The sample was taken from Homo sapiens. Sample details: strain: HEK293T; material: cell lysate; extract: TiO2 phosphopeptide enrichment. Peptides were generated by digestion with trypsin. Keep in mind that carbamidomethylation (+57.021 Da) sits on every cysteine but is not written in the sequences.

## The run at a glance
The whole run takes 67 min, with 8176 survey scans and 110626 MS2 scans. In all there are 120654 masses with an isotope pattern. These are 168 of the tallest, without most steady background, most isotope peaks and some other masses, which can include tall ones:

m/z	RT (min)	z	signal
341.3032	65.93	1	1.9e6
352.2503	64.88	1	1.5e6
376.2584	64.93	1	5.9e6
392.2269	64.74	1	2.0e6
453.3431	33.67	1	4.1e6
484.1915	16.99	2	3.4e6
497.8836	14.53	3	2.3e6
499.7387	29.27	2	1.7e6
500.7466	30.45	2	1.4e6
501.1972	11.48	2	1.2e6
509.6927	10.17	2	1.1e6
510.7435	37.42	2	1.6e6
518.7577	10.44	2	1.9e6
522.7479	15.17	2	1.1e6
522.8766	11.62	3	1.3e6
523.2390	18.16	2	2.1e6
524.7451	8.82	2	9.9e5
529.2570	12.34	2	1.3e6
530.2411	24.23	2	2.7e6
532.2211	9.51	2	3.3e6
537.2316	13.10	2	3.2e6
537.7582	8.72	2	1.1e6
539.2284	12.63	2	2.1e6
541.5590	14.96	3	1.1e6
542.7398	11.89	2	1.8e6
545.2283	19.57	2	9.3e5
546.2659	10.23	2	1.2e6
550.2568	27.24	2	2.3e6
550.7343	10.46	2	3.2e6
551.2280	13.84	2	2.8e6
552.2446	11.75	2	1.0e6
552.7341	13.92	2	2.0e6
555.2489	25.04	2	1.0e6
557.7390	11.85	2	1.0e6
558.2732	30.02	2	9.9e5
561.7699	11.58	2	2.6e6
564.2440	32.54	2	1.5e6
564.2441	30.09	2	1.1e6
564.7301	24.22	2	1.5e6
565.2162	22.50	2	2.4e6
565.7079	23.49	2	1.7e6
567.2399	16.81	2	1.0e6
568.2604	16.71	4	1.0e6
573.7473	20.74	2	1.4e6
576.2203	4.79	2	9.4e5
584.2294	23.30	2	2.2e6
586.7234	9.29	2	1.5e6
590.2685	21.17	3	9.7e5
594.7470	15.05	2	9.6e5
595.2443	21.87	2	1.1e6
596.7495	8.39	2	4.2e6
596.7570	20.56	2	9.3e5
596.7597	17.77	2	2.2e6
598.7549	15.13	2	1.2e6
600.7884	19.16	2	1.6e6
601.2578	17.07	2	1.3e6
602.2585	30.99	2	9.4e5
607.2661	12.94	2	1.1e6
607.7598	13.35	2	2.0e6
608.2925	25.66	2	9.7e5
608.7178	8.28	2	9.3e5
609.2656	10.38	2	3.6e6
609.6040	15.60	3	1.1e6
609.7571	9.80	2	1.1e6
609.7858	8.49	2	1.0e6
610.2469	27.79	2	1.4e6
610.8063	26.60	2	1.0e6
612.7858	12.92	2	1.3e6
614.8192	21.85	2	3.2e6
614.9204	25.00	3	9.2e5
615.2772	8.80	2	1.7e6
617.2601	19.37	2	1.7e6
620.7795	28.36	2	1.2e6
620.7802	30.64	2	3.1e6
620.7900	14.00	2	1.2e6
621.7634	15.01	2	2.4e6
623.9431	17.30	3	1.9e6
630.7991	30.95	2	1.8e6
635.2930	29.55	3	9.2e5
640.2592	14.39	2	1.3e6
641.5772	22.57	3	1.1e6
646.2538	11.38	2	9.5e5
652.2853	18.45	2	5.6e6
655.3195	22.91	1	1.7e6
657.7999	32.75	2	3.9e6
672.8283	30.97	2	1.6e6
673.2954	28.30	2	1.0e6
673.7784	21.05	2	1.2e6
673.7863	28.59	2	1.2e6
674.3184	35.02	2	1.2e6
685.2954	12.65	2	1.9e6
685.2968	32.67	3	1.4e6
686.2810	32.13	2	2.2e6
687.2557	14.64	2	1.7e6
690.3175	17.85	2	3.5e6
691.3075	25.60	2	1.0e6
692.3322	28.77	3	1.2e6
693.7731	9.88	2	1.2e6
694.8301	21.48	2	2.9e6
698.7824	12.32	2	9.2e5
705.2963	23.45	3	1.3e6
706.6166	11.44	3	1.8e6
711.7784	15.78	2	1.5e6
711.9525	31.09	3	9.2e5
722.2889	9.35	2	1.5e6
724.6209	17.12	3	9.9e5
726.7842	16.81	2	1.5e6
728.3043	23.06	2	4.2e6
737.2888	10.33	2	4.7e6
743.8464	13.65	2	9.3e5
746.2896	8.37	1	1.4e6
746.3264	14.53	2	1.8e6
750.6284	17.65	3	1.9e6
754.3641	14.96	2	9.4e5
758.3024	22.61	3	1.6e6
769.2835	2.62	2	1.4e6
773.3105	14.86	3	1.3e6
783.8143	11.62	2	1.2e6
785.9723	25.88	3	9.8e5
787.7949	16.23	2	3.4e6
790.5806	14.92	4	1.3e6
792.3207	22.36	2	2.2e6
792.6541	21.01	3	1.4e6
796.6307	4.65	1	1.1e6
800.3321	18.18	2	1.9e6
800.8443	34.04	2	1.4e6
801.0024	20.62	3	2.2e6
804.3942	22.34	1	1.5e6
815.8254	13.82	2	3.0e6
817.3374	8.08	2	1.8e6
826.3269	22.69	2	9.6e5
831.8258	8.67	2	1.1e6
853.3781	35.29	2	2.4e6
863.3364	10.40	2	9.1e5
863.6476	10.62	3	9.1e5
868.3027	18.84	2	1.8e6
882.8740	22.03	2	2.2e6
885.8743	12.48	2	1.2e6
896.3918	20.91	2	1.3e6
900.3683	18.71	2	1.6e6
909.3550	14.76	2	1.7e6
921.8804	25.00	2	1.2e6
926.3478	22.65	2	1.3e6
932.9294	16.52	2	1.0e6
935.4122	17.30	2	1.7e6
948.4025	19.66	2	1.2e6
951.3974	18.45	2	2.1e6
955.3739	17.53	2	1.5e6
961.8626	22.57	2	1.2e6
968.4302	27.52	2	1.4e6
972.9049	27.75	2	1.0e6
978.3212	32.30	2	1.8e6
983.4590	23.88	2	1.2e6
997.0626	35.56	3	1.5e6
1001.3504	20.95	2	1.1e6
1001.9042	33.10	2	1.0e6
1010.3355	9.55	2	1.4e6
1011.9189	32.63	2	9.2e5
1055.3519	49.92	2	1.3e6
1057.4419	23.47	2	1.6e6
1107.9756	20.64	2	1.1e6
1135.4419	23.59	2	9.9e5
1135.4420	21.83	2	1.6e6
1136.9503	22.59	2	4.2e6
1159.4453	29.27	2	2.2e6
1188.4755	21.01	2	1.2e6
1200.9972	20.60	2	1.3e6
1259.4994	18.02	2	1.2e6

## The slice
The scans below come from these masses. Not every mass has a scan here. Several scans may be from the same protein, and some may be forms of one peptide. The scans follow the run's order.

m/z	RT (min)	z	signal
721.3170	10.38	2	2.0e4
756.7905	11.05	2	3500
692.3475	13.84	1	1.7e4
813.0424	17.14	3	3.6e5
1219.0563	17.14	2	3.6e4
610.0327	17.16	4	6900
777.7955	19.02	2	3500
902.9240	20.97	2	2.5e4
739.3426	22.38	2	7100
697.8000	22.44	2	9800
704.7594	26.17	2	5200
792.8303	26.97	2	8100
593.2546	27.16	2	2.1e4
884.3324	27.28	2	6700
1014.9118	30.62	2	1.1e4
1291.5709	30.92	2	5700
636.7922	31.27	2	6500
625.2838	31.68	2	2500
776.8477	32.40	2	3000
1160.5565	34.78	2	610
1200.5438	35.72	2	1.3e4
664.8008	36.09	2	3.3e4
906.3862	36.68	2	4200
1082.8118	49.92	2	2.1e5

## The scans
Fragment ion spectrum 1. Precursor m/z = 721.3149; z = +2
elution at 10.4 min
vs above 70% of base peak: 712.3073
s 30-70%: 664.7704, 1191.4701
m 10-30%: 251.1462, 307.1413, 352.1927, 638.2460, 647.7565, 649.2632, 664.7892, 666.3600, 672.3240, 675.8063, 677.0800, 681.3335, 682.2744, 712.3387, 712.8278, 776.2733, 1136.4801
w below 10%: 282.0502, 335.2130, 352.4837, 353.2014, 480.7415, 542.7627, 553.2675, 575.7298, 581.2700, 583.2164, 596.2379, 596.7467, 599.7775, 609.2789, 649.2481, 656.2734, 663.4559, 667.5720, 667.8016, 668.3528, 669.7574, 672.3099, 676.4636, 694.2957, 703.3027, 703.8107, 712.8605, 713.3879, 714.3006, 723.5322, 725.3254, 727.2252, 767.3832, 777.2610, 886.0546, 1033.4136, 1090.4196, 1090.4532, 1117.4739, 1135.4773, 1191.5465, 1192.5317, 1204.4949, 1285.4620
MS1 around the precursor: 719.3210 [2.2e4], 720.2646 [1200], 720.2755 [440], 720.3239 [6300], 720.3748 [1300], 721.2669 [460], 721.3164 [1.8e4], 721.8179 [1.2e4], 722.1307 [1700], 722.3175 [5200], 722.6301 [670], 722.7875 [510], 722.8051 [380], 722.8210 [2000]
Matched peaks: 307.1413 (y2); 776.2733 (y5); 1033.4136 (y7); 1090.4196 (y8); 1191.4701 (y9); 596.2379 (y9^2+); 664.7704 (y10^2+); 251.1462 (b2); 352.1927 (b3); 666.3600 (b6); 1135.4773 (b9); 1117.4739 (b9-H2O); 672.3240 (precursor-H3PO4^2+); 712.3073 (precursor-H2O^2+)
Proposed peptide: IHTGEKPY(+79.97)ECK
Certainty: medium
Lower-ranked matches: LHTGEKPY(+79.97)ECK, very low
From: Zinc finger protein 121 (ZNF121, P58317) (or a close relative)

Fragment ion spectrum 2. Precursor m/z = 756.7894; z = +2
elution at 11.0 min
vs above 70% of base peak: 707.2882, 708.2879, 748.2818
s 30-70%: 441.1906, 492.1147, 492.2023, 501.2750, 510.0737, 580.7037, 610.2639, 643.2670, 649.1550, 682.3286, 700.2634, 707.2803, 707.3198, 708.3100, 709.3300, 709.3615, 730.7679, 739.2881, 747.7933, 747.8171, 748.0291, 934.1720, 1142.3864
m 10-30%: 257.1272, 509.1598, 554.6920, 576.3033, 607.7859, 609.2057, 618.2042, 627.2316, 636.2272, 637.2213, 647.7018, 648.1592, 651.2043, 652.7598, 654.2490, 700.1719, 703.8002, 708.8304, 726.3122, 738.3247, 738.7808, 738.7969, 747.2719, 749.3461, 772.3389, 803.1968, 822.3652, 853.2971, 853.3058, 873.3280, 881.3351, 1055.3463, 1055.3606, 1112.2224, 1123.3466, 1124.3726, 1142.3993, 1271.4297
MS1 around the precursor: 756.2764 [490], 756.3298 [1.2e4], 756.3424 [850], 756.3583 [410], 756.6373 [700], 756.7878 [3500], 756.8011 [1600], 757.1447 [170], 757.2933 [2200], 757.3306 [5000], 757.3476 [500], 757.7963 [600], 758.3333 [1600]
Matched peaks: 610.2639 (y6); 853.2971 (y7); 1055.3606 (y9); 1142.3864 (y10); 1271.4297 (y11); 636.2272 (y11^2+); 1124.3726 (y10-H2O); 441.1906 (b4-NH3); 643.2670 (b6-NH3); 747.7933 (precursor-H2O^2+); 748.2818 (precursor-NH3^2+)
Proposed peptide: QIESSDY(+79.97)DSSSSK
Certainty: fairly high
From: Inhibitor of growth protein 4 (ING4, Q9UNL4)

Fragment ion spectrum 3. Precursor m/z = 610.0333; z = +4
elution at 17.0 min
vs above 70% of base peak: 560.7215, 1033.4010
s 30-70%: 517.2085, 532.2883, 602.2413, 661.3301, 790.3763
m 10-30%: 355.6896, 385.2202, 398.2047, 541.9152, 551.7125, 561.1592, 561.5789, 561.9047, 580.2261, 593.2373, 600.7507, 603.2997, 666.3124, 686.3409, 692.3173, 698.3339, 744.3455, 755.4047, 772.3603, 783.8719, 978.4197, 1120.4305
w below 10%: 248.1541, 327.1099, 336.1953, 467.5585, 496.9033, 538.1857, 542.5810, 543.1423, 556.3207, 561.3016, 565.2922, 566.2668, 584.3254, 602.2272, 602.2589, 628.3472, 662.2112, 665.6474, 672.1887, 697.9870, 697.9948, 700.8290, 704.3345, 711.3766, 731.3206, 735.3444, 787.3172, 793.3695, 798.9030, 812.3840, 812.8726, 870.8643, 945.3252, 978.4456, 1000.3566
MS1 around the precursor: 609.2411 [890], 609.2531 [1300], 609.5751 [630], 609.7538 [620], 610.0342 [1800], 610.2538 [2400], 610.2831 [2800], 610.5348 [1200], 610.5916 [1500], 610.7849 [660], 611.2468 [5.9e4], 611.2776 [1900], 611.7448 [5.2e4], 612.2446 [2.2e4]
Matched peaks: 603.2997 (y5); 978.4197 (y8); 561.5789 (y14^3+); 755.4047 (b8); 666.3124 (b13^2+); 686.3409 (y6-H3PO4); 700.8290 (y12-H3PO4^2+); 744.3455 (y13-H3PO4^2+)
Proposed peptide: TKPTQAAGPSS(+79.97)PQKPPT(+79.97)PEETK
Certainty: fairly high
From: DNA repair protein XRCC1 (XRCC1, P18887)

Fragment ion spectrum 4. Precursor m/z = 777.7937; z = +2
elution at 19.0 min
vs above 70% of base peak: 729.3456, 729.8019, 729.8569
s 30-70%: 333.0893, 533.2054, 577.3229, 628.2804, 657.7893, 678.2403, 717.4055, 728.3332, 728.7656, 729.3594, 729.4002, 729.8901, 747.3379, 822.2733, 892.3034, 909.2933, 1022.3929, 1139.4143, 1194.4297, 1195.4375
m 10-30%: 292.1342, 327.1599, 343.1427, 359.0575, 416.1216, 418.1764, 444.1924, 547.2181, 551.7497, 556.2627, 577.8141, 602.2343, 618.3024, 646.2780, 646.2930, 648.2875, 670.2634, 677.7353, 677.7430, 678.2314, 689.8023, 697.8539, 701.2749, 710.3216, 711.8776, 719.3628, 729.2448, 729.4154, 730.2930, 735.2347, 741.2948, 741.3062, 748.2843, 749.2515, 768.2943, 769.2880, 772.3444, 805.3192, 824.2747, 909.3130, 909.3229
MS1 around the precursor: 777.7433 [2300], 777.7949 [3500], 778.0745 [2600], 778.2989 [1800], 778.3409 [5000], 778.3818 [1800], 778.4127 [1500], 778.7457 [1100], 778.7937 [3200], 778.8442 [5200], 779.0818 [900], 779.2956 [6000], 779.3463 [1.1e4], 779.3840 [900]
Matched peaks: no assignments
Proposed peptide: not identified

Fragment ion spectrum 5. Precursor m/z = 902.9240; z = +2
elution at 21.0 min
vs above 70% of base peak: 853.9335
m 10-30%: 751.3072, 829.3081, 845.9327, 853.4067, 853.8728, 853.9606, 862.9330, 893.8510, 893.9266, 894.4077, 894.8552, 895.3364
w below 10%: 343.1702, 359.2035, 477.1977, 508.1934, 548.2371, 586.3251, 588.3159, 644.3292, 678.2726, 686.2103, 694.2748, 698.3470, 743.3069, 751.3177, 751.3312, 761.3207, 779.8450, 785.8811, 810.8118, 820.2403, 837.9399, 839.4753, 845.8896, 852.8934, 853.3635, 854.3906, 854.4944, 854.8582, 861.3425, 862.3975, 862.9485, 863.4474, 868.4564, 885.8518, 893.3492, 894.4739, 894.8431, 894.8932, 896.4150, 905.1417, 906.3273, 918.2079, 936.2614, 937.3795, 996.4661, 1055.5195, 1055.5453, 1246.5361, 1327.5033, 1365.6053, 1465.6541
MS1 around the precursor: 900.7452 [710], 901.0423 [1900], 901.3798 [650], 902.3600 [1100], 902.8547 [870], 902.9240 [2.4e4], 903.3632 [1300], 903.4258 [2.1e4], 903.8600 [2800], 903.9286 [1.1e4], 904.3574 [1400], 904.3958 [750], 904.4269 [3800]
Matched peaks: 359.2035 (y3); 751.3177 (y6); 937.3795 (y8); 343.1702 (b3); 698.3470 (b6); 868.4564 (b8); 508.1934 (y4-H2O); 853.9335 (precursor-H3PO4^2+); 893.9266 (precursor-H2O^2+); 894.4077 (precursor-NH3^2+)
Proposed peptide: RADLNQGIGEPQS(+79.97)PSR
Certainty: fairly high
From: EF-hand domain-containing protein D2 (EFHD2, Q96C19)

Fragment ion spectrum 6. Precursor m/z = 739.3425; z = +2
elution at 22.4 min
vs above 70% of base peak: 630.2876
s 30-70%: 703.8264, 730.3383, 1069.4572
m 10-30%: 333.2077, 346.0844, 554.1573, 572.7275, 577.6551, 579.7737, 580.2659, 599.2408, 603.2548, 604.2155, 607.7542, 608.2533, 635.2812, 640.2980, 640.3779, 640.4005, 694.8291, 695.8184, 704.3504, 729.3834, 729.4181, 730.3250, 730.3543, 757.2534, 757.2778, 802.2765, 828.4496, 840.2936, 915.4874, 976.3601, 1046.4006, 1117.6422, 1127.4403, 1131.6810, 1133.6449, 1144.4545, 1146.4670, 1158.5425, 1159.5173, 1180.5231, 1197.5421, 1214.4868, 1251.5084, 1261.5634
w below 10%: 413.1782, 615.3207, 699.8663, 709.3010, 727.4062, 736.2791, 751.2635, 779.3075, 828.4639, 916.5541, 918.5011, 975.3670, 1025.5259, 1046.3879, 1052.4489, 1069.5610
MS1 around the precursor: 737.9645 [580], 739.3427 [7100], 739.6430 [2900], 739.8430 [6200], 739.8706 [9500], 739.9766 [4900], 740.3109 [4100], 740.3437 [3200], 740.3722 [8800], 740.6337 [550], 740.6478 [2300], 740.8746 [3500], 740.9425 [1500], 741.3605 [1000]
Matched peaks: 333.2077 (y3); 640.3779 (y6); 727.4062 (y7); 828.4639 (y8); 915.4874 (y9); 579.7737 (y10^2+); 630.2876 (y11^2+); 703.8264 (y12^2+); 751.2635 (b6); 975.3670 (b8); 1046.4006 (b9); 694.8291 (y12-H2O^2+); 1127.4403 (b10-H2O); 1214.4868 (b11-H2O); 607.7542 (b11-H2O^2+); 730.3383 (precursor-H2O^2+); 413.1782 (STSH internal); 608.2533 (b11-H2O^2+ M+1)
Proposed peptide: AFTY(+79.97)STSHAVSVK
Certainty: high
From: Zinc finger protein 121 (ZNF121, P58317)

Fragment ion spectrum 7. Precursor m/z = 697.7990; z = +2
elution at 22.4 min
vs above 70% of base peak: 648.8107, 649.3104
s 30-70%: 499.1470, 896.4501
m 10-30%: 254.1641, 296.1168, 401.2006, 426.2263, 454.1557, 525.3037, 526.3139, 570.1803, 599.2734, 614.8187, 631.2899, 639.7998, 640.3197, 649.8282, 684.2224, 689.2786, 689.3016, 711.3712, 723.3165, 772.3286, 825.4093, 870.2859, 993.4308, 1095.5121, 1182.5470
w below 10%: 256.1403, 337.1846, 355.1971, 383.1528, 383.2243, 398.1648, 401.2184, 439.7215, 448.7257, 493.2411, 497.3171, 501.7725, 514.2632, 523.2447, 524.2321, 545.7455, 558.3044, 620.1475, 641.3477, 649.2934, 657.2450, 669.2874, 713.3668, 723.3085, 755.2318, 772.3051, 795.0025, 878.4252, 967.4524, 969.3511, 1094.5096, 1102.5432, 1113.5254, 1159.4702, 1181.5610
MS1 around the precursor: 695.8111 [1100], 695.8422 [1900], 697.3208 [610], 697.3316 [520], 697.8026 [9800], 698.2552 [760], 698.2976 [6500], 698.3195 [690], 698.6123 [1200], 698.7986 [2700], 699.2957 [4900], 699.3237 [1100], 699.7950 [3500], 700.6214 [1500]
Matched peaks: 499.1470 (y4); 570.1803 (y5); 684.2224 (y6); 870.2859 (y8); 969.3511 (y9); 355.1971 (b4); 426.2263 (b5); 525.3037 (b6); 640.3197 (b7); 711.3712 (b8); 825.4093 (b9); 896.4501 (b10); 772.3051 (y8-H3PO4); 337.1846 (b4-H2O); 878.4252 (b10-H2O); 1094.5096 (b12-H2O); 1095.5121 (b12-NH3); 1181.5610 (b13-H3PO4); 648.8107 (precursor-H3PO4^2+); 689.2786 (precursor-NH3^2+); 649.3104 (precursor-H3PO4^2+ M+1)
Proposed peptide: PVSAAVDANASES(+79.97)P
Certainty: medium
Lower-ranked matches: PVSAAVDANAS(+79.97)ESP, very low
From: Golgi reassembly-stacking protein 2 (GORASP2, Q9H8Y8)

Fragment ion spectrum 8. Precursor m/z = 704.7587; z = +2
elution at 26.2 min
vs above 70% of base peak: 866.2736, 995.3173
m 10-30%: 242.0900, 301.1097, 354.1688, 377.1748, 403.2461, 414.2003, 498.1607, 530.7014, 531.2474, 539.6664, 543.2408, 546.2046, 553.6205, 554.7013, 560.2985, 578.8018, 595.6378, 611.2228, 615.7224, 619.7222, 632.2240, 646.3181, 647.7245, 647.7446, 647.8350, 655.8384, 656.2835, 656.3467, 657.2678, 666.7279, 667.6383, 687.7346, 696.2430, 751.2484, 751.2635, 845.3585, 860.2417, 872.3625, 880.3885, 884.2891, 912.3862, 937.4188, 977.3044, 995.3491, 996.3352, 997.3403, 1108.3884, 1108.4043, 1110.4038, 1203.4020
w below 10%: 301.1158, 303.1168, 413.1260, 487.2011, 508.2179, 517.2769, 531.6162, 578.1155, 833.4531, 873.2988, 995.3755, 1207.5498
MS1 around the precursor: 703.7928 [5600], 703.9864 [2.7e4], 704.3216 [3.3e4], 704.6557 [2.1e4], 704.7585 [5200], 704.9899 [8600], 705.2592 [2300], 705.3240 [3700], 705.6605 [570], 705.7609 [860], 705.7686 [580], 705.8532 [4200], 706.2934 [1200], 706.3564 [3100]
Matched peaks: 377.1748 (y3); 508.2179 (y4); 751.2484 (y5); 866.2736 (y6); 995.3173 (y7); 498.1607 (y7^2+); 1108.4043 (y8); 554.7013 (y8^2+); 647.7446 (y10^2+); 301.1158 (b3); 414.2003 (b4); 543.2408 (b5); 977.3044 (y7-H2O); 696.2430 (precursor-NH3^2+); 487.2011 (ELED internal)
Proposed peptide: NGELEDY(+79.97)MSDR
Certainty: high
From: DNA repair protein XRCC1 (XRCC1, P18887)

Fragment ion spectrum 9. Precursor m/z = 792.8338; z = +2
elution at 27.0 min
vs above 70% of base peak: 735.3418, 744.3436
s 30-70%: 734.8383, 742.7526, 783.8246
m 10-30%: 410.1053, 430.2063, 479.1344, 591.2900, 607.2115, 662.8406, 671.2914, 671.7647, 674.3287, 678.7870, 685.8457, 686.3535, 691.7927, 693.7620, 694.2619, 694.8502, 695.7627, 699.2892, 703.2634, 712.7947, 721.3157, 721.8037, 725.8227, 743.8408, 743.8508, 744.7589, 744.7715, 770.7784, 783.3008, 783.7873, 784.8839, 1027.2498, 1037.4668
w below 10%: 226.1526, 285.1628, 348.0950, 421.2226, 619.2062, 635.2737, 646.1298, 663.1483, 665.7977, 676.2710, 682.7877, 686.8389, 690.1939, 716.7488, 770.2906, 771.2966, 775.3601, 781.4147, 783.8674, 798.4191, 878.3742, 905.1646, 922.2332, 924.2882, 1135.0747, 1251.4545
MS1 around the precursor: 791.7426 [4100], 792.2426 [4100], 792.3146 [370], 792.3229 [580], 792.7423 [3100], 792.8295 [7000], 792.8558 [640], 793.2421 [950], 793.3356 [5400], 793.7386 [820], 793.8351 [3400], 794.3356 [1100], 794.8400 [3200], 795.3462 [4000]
Matched peaks: 591.2900 (y5); 226.1526 (b2); 674.3287 (y6-H3PO4); 743.8408 (precursor-H3PO4^2+); 783.8246 (precursor-H2O^2+)
Proposed peptide: KPFS(+79.97)VSST(+79.97)PTMSR
Certainty: very low
Lower-ranked matches: KPFSVSS(+79.97)T(+79.97)PTMSR, very low; KPFSVS(+79.97)ST(+79.97)PTMSR, very low; KPFS(+79.97)VSS(+79.97)TPTMSR, very low
From: TATA element modulatory factor (TMF1, P82094), if the peptide is right

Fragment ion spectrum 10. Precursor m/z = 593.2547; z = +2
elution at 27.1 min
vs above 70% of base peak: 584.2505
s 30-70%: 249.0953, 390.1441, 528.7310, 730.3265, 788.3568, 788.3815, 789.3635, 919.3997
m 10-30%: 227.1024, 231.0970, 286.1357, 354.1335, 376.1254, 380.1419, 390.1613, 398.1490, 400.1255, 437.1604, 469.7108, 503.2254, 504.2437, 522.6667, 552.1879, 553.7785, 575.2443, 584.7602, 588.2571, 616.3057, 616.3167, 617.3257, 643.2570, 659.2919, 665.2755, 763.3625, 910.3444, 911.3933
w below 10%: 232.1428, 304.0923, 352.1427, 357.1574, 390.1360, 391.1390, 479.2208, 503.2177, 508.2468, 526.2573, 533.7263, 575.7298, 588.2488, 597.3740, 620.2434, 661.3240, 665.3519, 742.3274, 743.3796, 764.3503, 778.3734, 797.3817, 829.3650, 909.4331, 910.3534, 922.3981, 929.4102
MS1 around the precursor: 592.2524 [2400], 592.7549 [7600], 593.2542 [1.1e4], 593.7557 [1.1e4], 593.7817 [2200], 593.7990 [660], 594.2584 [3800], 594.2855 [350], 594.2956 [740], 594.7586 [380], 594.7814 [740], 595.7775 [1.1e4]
Matched peaks: 390.1441 (y2); 503.2254 (y3); 616.3057 (y4); 788.3568 (y6); 919.3997 (y7); 528.7310 (y8^2+); 398.1490 (b3); 249.0953 (b2-H2O); 380.1419 (b3-H2O); 437.1604 (b4-H2O); 552.1879 (b5-H2O); 665.2755 (b6-H2O); 584.2505 (precursor-H2O^2+)
Proposed peptide: EHMGDILY(+79.97)K
Certainty: high
From: V-type proton ATPase catalytic subunit A (ATP6V1A, P38606)

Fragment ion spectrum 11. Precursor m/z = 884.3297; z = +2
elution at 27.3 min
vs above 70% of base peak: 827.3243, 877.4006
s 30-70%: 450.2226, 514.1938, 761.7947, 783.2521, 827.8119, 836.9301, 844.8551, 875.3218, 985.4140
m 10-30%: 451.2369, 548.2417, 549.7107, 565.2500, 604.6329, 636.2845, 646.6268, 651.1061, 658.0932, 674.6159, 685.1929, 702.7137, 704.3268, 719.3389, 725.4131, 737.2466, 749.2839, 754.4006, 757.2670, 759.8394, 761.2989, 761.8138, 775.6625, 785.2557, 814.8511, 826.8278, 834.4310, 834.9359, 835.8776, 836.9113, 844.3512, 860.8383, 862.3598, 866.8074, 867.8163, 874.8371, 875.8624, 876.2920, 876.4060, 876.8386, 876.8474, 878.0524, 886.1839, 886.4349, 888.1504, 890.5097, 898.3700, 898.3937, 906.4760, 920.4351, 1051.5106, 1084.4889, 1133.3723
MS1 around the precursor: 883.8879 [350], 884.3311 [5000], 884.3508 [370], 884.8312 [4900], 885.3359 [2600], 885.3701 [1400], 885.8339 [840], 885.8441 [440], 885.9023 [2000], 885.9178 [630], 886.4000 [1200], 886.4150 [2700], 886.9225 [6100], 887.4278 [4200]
Matched peaks: 450.2226 (y4); 565.2500 (y5); 636.2845 (y6); 898.3700 (y8); 985.4140 (y9); 1084.4889 (y10); 761.2989 (y13^2+); 826.8278 (y14^2+); 783.2521 (b6); 548.2417 (y5-NH3); 875.3218 (precursor-H2O^2+); 761.7947 (y13^2+ M+1)
Proposed peptide: DMGY(+79.97)HVSMMADSTSR
Certainty: high
From: V-type proton ATPase catalytic subunit A (ATP6V1A, P38606)

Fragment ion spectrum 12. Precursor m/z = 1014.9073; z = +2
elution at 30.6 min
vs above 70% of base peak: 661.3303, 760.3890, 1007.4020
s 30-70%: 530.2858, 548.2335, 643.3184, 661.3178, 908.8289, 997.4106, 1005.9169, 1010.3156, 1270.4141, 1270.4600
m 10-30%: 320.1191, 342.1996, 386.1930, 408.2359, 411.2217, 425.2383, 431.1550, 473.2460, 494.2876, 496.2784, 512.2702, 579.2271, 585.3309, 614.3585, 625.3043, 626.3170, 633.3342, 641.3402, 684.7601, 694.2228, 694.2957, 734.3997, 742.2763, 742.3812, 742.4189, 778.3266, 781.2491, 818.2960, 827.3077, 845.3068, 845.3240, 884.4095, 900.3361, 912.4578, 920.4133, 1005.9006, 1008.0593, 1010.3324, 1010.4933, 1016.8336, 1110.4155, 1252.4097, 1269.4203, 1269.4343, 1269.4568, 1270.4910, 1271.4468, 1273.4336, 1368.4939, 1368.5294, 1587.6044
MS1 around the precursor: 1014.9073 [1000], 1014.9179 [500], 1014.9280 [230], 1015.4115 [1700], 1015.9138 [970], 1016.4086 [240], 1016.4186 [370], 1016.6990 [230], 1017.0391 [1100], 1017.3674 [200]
Matched peaks: 694.2228 (y4); 781.2491 (y5); 1010.3324 (y7); 1269.4343 (y9); 1368.4939 (y10); 684.7601 (y10^2+); 908.8289 (y14^2+); 342.1996 (b3); 530.2858 (b5); 661.3178 (b6); 760.3890 (b7); 920.4133 (b8); 1252.4097 (y9-NH3); 900.3361 (y14-NH3^2+); 411.2217 (b4-H2O); 512.2702 (b5-H2O); 643.3184 (b6-H2O); 742.3812 (b7-H2O); 1005.9006 (precursor-H2O^2+)
Proposed peptide: VLESTMVCVDNSEY(+79.97)M(+15.99)R
Certainty: high
From: 26S proteasome non-ATPase regulatory subunit 4 (PSMD4, P55036)

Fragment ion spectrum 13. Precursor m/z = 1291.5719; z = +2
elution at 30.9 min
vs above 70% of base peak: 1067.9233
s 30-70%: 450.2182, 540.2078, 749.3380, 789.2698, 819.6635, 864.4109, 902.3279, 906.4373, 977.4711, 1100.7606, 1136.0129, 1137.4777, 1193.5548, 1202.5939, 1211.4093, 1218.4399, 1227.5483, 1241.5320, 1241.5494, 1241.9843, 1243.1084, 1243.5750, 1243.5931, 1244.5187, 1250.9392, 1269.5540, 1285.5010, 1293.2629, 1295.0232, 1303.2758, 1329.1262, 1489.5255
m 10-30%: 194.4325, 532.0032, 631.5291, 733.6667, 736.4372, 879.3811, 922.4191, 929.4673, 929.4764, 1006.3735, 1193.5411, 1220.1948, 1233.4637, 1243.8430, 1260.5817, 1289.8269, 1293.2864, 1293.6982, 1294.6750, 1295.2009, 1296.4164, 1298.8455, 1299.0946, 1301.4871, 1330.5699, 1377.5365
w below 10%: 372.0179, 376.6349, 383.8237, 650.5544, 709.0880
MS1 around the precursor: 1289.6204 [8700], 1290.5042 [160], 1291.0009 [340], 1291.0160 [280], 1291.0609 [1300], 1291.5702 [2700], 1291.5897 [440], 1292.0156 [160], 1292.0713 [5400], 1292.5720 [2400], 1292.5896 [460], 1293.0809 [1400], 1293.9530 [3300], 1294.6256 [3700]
Matched peaks: 540.2078 (y4); 906.4373 (y8); 977.4711 (y9); 929.4673 (b8)
Proposed peptide: LEQTSVRDPS(+79.97)PEADAPVLGS(+79.97)PEK
Certainty: low
Lower-ranked matches: LHACDDCGRRFAYPS(+79.97)LLASHR, very low
From: Protein CASC3 (CASC3, O15234), if the peptide is right

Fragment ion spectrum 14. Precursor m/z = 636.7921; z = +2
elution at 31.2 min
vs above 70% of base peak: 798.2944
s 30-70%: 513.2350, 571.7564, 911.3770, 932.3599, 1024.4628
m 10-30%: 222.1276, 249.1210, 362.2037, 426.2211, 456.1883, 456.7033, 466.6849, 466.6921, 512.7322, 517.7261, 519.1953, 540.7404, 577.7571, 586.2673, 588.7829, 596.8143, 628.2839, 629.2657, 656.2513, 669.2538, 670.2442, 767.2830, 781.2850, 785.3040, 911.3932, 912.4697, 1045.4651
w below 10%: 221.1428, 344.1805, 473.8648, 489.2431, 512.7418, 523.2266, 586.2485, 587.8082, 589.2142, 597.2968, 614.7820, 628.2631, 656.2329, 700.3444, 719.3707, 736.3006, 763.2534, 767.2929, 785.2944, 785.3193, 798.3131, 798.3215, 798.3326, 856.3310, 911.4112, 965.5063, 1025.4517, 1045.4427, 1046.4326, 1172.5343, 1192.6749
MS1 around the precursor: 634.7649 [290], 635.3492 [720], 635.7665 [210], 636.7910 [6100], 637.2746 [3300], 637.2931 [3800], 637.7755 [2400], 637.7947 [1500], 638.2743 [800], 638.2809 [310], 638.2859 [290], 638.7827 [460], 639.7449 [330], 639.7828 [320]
Matched peaks: 426.2211 (y3); 669.2538 (y4); 798.2944 (y5); 911.3770 (y6); 456.1883 (y6^2+); 1024.4628 (y7); 512.7322 (y7^2+); 586.2673 (y8^2+); 249.1210 (b2); 362.2037 (b3); 577.7571 (y8-NH3^2+); 540.7404 (b8-H2O^2+); 587.8082 (precursor-H3PO4^2+); 628.2839 (precursor-NH3^2+); 513.2350 (y7^2+ M+1)
Proposed peptide: TFLLEY(+79.97)HNR
Certainty: high
From: Sorting nexin-6 (SNX6, Q9UNH7)

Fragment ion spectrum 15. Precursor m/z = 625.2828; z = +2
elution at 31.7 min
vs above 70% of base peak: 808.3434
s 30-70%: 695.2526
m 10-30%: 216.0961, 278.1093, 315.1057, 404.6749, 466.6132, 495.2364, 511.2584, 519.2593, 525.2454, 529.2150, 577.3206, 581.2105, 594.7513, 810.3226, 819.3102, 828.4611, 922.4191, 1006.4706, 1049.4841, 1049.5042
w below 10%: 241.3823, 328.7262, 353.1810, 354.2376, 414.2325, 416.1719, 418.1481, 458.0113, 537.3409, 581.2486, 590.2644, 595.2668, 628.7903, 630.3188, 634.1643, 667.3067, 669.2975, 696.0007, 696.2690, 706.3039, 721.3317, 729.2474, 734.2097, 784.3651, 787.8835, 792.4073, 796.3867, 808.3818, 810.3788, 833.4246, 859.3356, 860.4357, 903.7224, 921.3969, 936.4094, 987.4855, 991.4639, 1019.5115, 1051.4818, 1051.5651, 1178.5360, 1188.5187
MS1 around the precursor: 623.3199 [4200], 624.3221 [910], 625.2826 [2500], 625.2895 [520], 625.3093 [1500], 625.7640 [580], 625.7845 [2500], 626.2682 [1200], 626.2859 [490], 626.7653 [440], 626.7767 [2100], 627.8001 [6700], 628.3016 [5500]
Matched peaks: 418.1481 (y2); 581.2105 (y3); 695.2526 (y4); 808.3434 (y5); 404.6749 (y5^2+); 1049.4841 (y8); 525.2454 (y8^2+); 1178.5360 (y9); 581.2486 (y9-NH3^2+)
Proposed peptide: AEAGILNYY(+79.97)R
Certainty: fairly high
Lower-ranked matches: AEAGILNY(+79.97)YR, very low
From: Nucleic acid dioxygenase ALKBH1 (ALKBH1, Q13686)

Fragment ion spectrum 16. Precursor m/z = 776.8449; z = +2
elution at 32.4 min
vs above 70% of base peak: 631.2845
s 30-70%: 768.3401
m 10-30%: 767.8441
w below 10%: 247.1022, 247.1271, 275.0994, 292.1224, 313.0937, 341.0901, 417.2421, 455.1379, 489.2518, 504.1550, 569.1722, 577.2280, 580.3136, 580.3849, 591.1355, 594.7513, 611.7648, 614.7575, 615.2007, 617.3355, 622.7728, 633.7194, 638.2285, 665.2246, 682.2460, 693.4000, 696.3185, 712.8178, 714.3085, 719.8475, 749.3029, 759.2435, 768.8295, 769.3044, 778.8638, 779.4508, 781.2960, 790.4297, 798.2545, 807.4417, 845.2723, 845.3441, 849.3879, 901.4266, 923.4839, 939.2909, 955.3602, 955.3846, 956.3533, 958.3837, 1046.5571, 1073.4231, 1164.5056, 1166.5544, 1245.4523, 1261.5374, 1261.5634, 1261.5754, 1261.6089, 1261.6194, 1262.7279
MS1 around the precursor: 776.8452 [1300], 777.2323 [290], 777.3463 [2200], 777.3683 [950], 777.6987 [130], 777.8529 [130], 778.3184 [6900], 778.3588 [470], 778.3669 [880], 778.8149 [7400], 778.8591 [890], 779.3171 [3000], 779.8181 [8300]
Matched peaks: 417.2421 (y3); 580.3136 (y4); 693.4000 (y5); 807.4417 (y6); 1164.5056 (y8); 1261.5634 (y9); 631.2845 (y9^2+); 712.8178 (y10^2+); 622.7728 (y9-NH3^2+); 275.0994 (b2-NH3); 955.3602 (b7-H2O); 956.3533 (b7-NH3); 767.8441 (precursor-H2O^2+); 768.3401 (precursor-NH3^2+); 313.0937 (PY(+79.97)-CO internal); 341.0901 (PY(+79.97) internal); 504.1550 (YPY(+79.97) internal)
Proposed peptide: QYPY(+79.97)NNLYLER
Certainty: high
From: NADH dehydrogenase [ubiquinone] 1 beta subcomplex subunit 8, mitochondrial (NDUFB8, O95169)

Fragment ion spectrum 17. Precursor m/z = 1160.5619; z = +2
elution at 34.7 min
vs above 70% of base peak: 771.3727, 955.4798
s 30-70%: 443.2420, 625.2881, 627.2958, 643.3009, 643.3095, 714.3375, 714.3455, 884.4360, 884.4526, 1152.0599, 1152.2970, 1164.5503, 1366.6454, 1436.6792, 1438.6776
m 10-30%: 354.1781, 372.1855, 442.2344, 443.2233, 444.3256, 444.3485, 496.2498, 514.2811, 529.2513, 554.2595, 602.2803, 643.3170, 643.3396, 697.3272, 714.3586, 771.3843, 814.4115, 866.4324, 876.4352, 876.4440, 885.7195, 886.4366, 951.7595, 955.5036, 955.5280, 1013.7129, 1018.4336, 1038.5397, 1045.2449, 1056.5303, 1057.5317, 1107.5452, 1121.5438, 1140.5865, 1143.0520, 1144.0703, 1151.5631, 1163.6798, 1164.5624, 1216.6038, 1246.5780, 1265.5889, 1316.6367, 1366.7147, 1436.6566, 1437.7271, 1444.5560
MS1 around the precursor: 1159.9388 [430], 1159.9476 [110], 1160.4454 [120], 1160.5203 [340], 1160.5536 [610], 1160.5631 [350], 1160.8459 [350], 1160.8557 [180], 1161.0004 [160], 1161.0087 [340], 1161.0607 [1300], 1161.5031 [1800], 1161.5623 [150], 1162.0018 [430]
Matched peaks: 444.3256 (y4); 876.4352 (y8); 1436.6792 (y14); 372.1855 (b5); 443.2233 (b6); 643.3009 (b8); 714.3455 (b9); 771.3727 (b10); 884.4526 (b11); 955.4798 (b12); 1056.5303 (b13); 1246.5780 (y12-H2O); 354.1781 (b5-H2O); 496.2498 (b7-H2O); 625.2881 (b8-H2O); 866.4324 (b11-H2O); 1038.5397 (b13-H2O); 1151.5631 (precursor-H2O^2+); 1152.0599 (precursor-NH3^2+); 1057.5317 (b13 M+1)
Proposed peptide: AAAASAAEAGIATTGTEDSDDALLK
Certainty: fairly high
From: 26S proteasome non-ATPase regulatory subunit 4 (PSMD4, P55036) (or a close relative)

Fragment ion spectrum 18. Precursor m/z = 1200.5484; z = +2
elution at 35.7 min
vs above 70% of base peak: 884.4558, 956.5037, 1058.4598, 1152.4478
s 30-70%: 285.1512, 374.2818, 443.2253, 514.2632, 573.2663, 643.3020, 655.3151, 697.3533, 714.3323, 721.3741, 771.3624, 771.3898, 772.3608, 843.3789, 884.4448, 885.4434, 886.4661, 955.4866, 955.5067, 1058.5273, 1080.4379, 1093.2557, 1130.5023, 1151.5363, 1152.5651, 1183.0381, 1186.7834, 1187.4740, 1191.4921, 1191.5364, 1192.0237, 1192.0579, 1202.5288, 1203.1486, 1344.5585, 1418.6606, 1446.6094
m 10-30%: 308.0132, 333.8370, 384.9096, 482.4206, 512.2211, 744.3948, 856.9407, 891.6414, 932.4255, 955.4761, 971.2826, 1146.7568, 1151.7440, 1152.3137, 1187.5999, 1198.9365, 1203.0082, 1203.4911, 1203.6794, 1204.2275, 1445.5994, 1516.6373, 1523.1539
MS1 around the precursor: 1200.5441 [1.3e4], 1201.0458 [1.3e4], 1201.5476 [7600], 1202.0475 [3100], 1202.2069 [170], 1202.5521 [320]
Compared with scan 17, the neutral mass is about 79.97 Da heavier. The peaks in common include that scan's b6, b8, b9, b10, b11 and b12. Moved by the same mass: scan 17's y14 to 1516.6373.
Matched peaks: 1344.5585 (y12); 1445.5994 (y13); 1516.6373 (y14); 1058.4598 (y21^2+); 285.1512 (b4); 443.2253 (b6); 514.2632 (b7); 643.3020 (b8); 714.3323 (b9); 771.3624 (b10); 884.4448 (b11); 955.4866 (b12); 1418.6606 (y14-H3PO4); 1151.5363 (precursor-H3PO4^2+); 1191.5364 (precursor-H2O^2+); 1192.0237 (precursor-NH3^2+)
Proposed peptide: AAAASAAEAGIATTGTEDS(+79.97)DDALLK
Certainty: medium
Lower-ranked matches: AAAASAAEAGIATTGT(+79.97)EDSDDALLK, very low
From: 26S proteasome non-ATPase regulatory subunit 4 (PSMD4, P55036) (or a close relative)

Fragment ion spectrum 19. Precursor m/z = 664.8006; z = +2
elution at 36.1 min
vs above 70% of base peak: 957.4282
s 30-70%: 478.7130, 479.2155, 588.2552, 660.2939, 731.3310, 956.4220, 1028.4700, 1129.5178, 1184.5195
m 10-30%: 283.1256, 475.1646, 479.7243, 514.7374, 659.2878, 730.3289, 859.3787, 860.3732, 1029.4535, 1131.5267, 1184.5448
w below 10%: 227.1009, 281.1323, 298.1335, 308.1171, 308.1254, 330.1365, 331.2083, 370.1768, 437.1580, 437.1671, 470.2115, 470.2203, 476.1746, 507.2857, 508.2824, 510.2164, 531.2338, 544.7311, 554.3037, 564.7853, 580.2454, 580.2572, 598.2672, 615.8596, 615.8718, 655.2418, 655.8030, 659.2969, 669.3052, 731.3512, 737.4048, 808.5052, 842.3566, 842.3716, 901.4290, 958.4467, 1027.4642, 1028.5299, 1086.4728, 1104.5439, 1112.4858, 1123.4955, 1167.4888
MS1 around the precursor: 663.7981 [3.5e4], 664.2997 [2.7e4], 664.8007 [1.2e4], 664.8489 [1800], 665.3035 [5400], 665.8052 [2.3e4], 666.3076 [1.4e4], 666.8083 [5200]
Matched peaks: 470.2115 (y3); 598.2672 (y4); 669.3052 (y5); 660.2939 (b7); 731.3310 (b8); 859.3787 (b9); 580.2572 (y4-H2O); 842.3566 (b9-NH3); 655.8030 (precursor-H2O^2+)
Proposed peptide: SSEASPTAQRS(+79.97)K
Certainty: medium
From: BRCA1-associated protein (BRAP, Q7Z569), if the peptide is right

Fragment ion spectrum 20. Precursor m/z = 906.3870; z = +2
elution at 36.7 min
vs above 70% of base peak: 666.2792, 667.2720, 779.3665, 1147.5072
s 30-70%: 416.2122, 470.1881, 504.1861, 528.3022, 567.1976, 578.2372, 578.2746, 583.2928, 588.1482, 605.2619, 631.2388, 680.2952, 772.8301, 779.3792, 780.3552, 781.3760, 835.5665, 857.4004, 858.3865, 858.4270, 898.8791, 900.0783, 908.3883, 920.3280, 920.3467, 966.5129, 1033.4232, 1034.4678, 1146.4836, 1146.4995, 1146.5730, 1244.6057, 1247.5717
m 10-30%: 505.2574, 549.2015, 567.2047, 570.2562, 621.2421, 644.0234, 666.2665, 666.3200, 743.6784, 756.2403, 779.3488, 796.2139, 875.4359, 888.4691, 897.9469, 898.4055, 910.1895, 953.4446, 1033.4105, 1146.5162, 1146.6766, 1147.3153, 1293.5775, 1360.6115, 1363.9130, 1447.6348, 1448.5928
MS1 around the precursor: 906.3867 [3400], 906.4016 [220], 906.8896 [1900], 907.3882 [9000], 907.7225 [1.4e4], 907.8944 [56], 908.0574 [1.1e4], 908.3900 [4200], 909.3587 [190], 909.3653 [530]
Matched peaks: 578.2372 (y5); 920.3280 (y7); 1033.4232 (y8); 1146.4995 (y9); 1360.6115 (y11); 1447.6348 (y12); 567.2047 (b5); 666.2792 (b6); 779.3488 (b7); 504.1861 (y4-NH3); 772.8301 (y13-NH3^2+); 549.2015 (b5-H2O); 857.4004 (precursor-H3PO4^2+)
Proposed peptide: YSNSDVIIY(+79.97)VGCGER
Certainty: high
From: V-type proton ATPase catalytic subunit A (ATP6V1A, P38606)

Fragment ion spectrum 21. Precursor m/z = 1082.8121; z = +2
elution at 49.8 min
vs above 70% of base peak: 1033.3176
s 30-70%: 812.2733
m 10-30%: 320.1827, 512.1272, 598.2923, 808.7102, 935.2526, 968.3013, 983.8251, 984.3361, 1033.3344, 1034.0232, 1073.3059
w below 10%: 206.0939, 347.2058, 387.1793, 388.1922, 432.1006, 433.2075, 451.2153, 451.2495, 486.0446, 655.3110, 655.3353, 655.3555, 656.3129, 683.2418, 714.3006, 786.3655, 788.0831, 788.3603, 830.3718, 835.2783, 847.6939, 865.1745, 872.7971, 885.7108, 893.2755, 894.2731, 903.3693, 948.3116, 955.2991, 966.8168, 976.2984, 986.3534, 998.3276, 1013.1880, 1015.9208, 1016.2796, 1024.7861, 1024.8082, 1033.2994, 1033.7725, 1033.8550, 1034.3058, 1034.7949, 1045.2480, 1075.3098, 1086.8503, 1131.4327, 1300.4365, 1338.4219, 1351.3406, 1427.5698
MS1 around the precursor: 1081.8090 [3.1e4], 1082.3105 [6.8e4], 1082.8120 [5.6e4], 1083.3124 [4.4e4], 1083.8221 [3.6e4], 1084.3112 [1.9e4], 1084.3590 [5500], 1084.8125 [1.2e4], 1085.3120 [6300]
Matched peaks: no assignments
Proposed peptide: no confident match

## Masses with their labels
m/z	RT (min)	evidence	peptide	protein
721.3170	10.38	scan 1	IHTGEKPY(+79.97)ECK (I or L uncertain)	ZNF121 (or a close relative)
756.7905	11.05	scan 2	QIESSDY(+79.97)DSSSSK	ING4
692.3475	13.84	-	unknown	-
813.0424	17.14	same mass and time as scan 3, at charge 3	TKPTQAAGPSS(+79.97)PQKPPT(+79.97)PEETK	XRCC1
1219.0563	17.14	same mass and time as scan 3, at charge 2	TKPTQAAGPSS(+79.97)PQKPPT(+79.97)PEETK	XRCC1
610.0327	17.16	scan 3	TKPTQAAGPSS(+79.97)PQKPPT(+79.97)PEETK	XRCC1
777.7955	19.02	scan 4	unknown	-
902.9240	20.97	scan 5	RADLNQGIGEPQS(+79.97)PSR	EFHD2
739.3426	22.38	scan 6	AFTY(+79.97)STSHAVSVK	ZNF121
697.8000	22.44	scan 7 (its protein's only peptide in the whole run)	PVSAAVDANASES(+79.97)P (site uncertain)	GORASP2 (rests on one peptide)
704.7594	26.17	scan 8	NGELEDY(+79.97)MSDR	XRCC1
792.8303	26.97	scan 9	KPFS(+79.97)VSST(+79.97)PTMSR (only a guess)	TMF1, if the peptide is right
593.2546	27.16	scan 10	EHMGDILY(+79.97)K	ATP6V1A
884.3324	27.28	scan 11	DMGY(+79.97)HVSMMADSTSR	ATP6V1A
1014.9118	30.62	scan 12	VLESTMVCVDNSEY(+79.97)M(+15.99)R	PSMD4
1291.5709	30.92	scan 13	LEQTSVRDPS(+79.97)PEADAPVLGS(+79.97)PEK (uncertain)	CASC3, if the peptide is right
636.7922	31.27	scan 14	TFLLEY(+79.97)HNR	SNX6
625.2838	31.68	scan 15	AEAGILNYY(+79.97)R (site uncertain)	ALKBH1
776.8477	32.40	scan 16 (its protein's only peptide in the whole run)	QYPY(+79.97)NNLYLER	NDUFB8 (rests on one peptide)
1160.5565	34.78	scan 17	AAAASAAEAGIATTGTEDSDDALLK	PSMD4 (or a close relative)
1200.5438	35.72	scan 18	AAAASAAEAGIATTGTEDS(+79.97)DDALLK (site uncertain)	PSMD4 (or a close relative)
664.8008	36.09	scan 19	SSEASPTAQRS(+79.97)K (uncertain)	BRAP, if the peptide is right
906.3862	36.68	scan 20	YSNSDVIIY(+79.97)VGCGER	ATP6V1A
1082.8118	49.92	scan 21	unknown	-

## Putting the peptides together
- Scans 1 and 6: 2 peptides of Zinc finger protein 121 (ZNF121, P58317). These scans cover residues 124-136 and 305-315 of its 390 residues. 1 of the peptides could also come from a close relative.
- Scans 3 and 8: 2 peptides of DNA repair protein XRCC1 (XRCC1, P18887). These scans cover residues 437-458 and 570-580 of its 633 residues.
- Scans 10, 11 and 20: 3 peptides of V-type proton ATPase catalytic subunit A (ATP6V1A, P38606). These scans cover residues 266-280, 339-353 and 572-580 of its 617 residues.
- Scans 12, 17 and 18: 2 peptides of 26S proteasome non-ATPase regulatory subunit 4 (PSMD4, P55036). These scans cover residues 2-17 and 238-262 of its 377 residues. 1 of the peptides could also come from a close relative.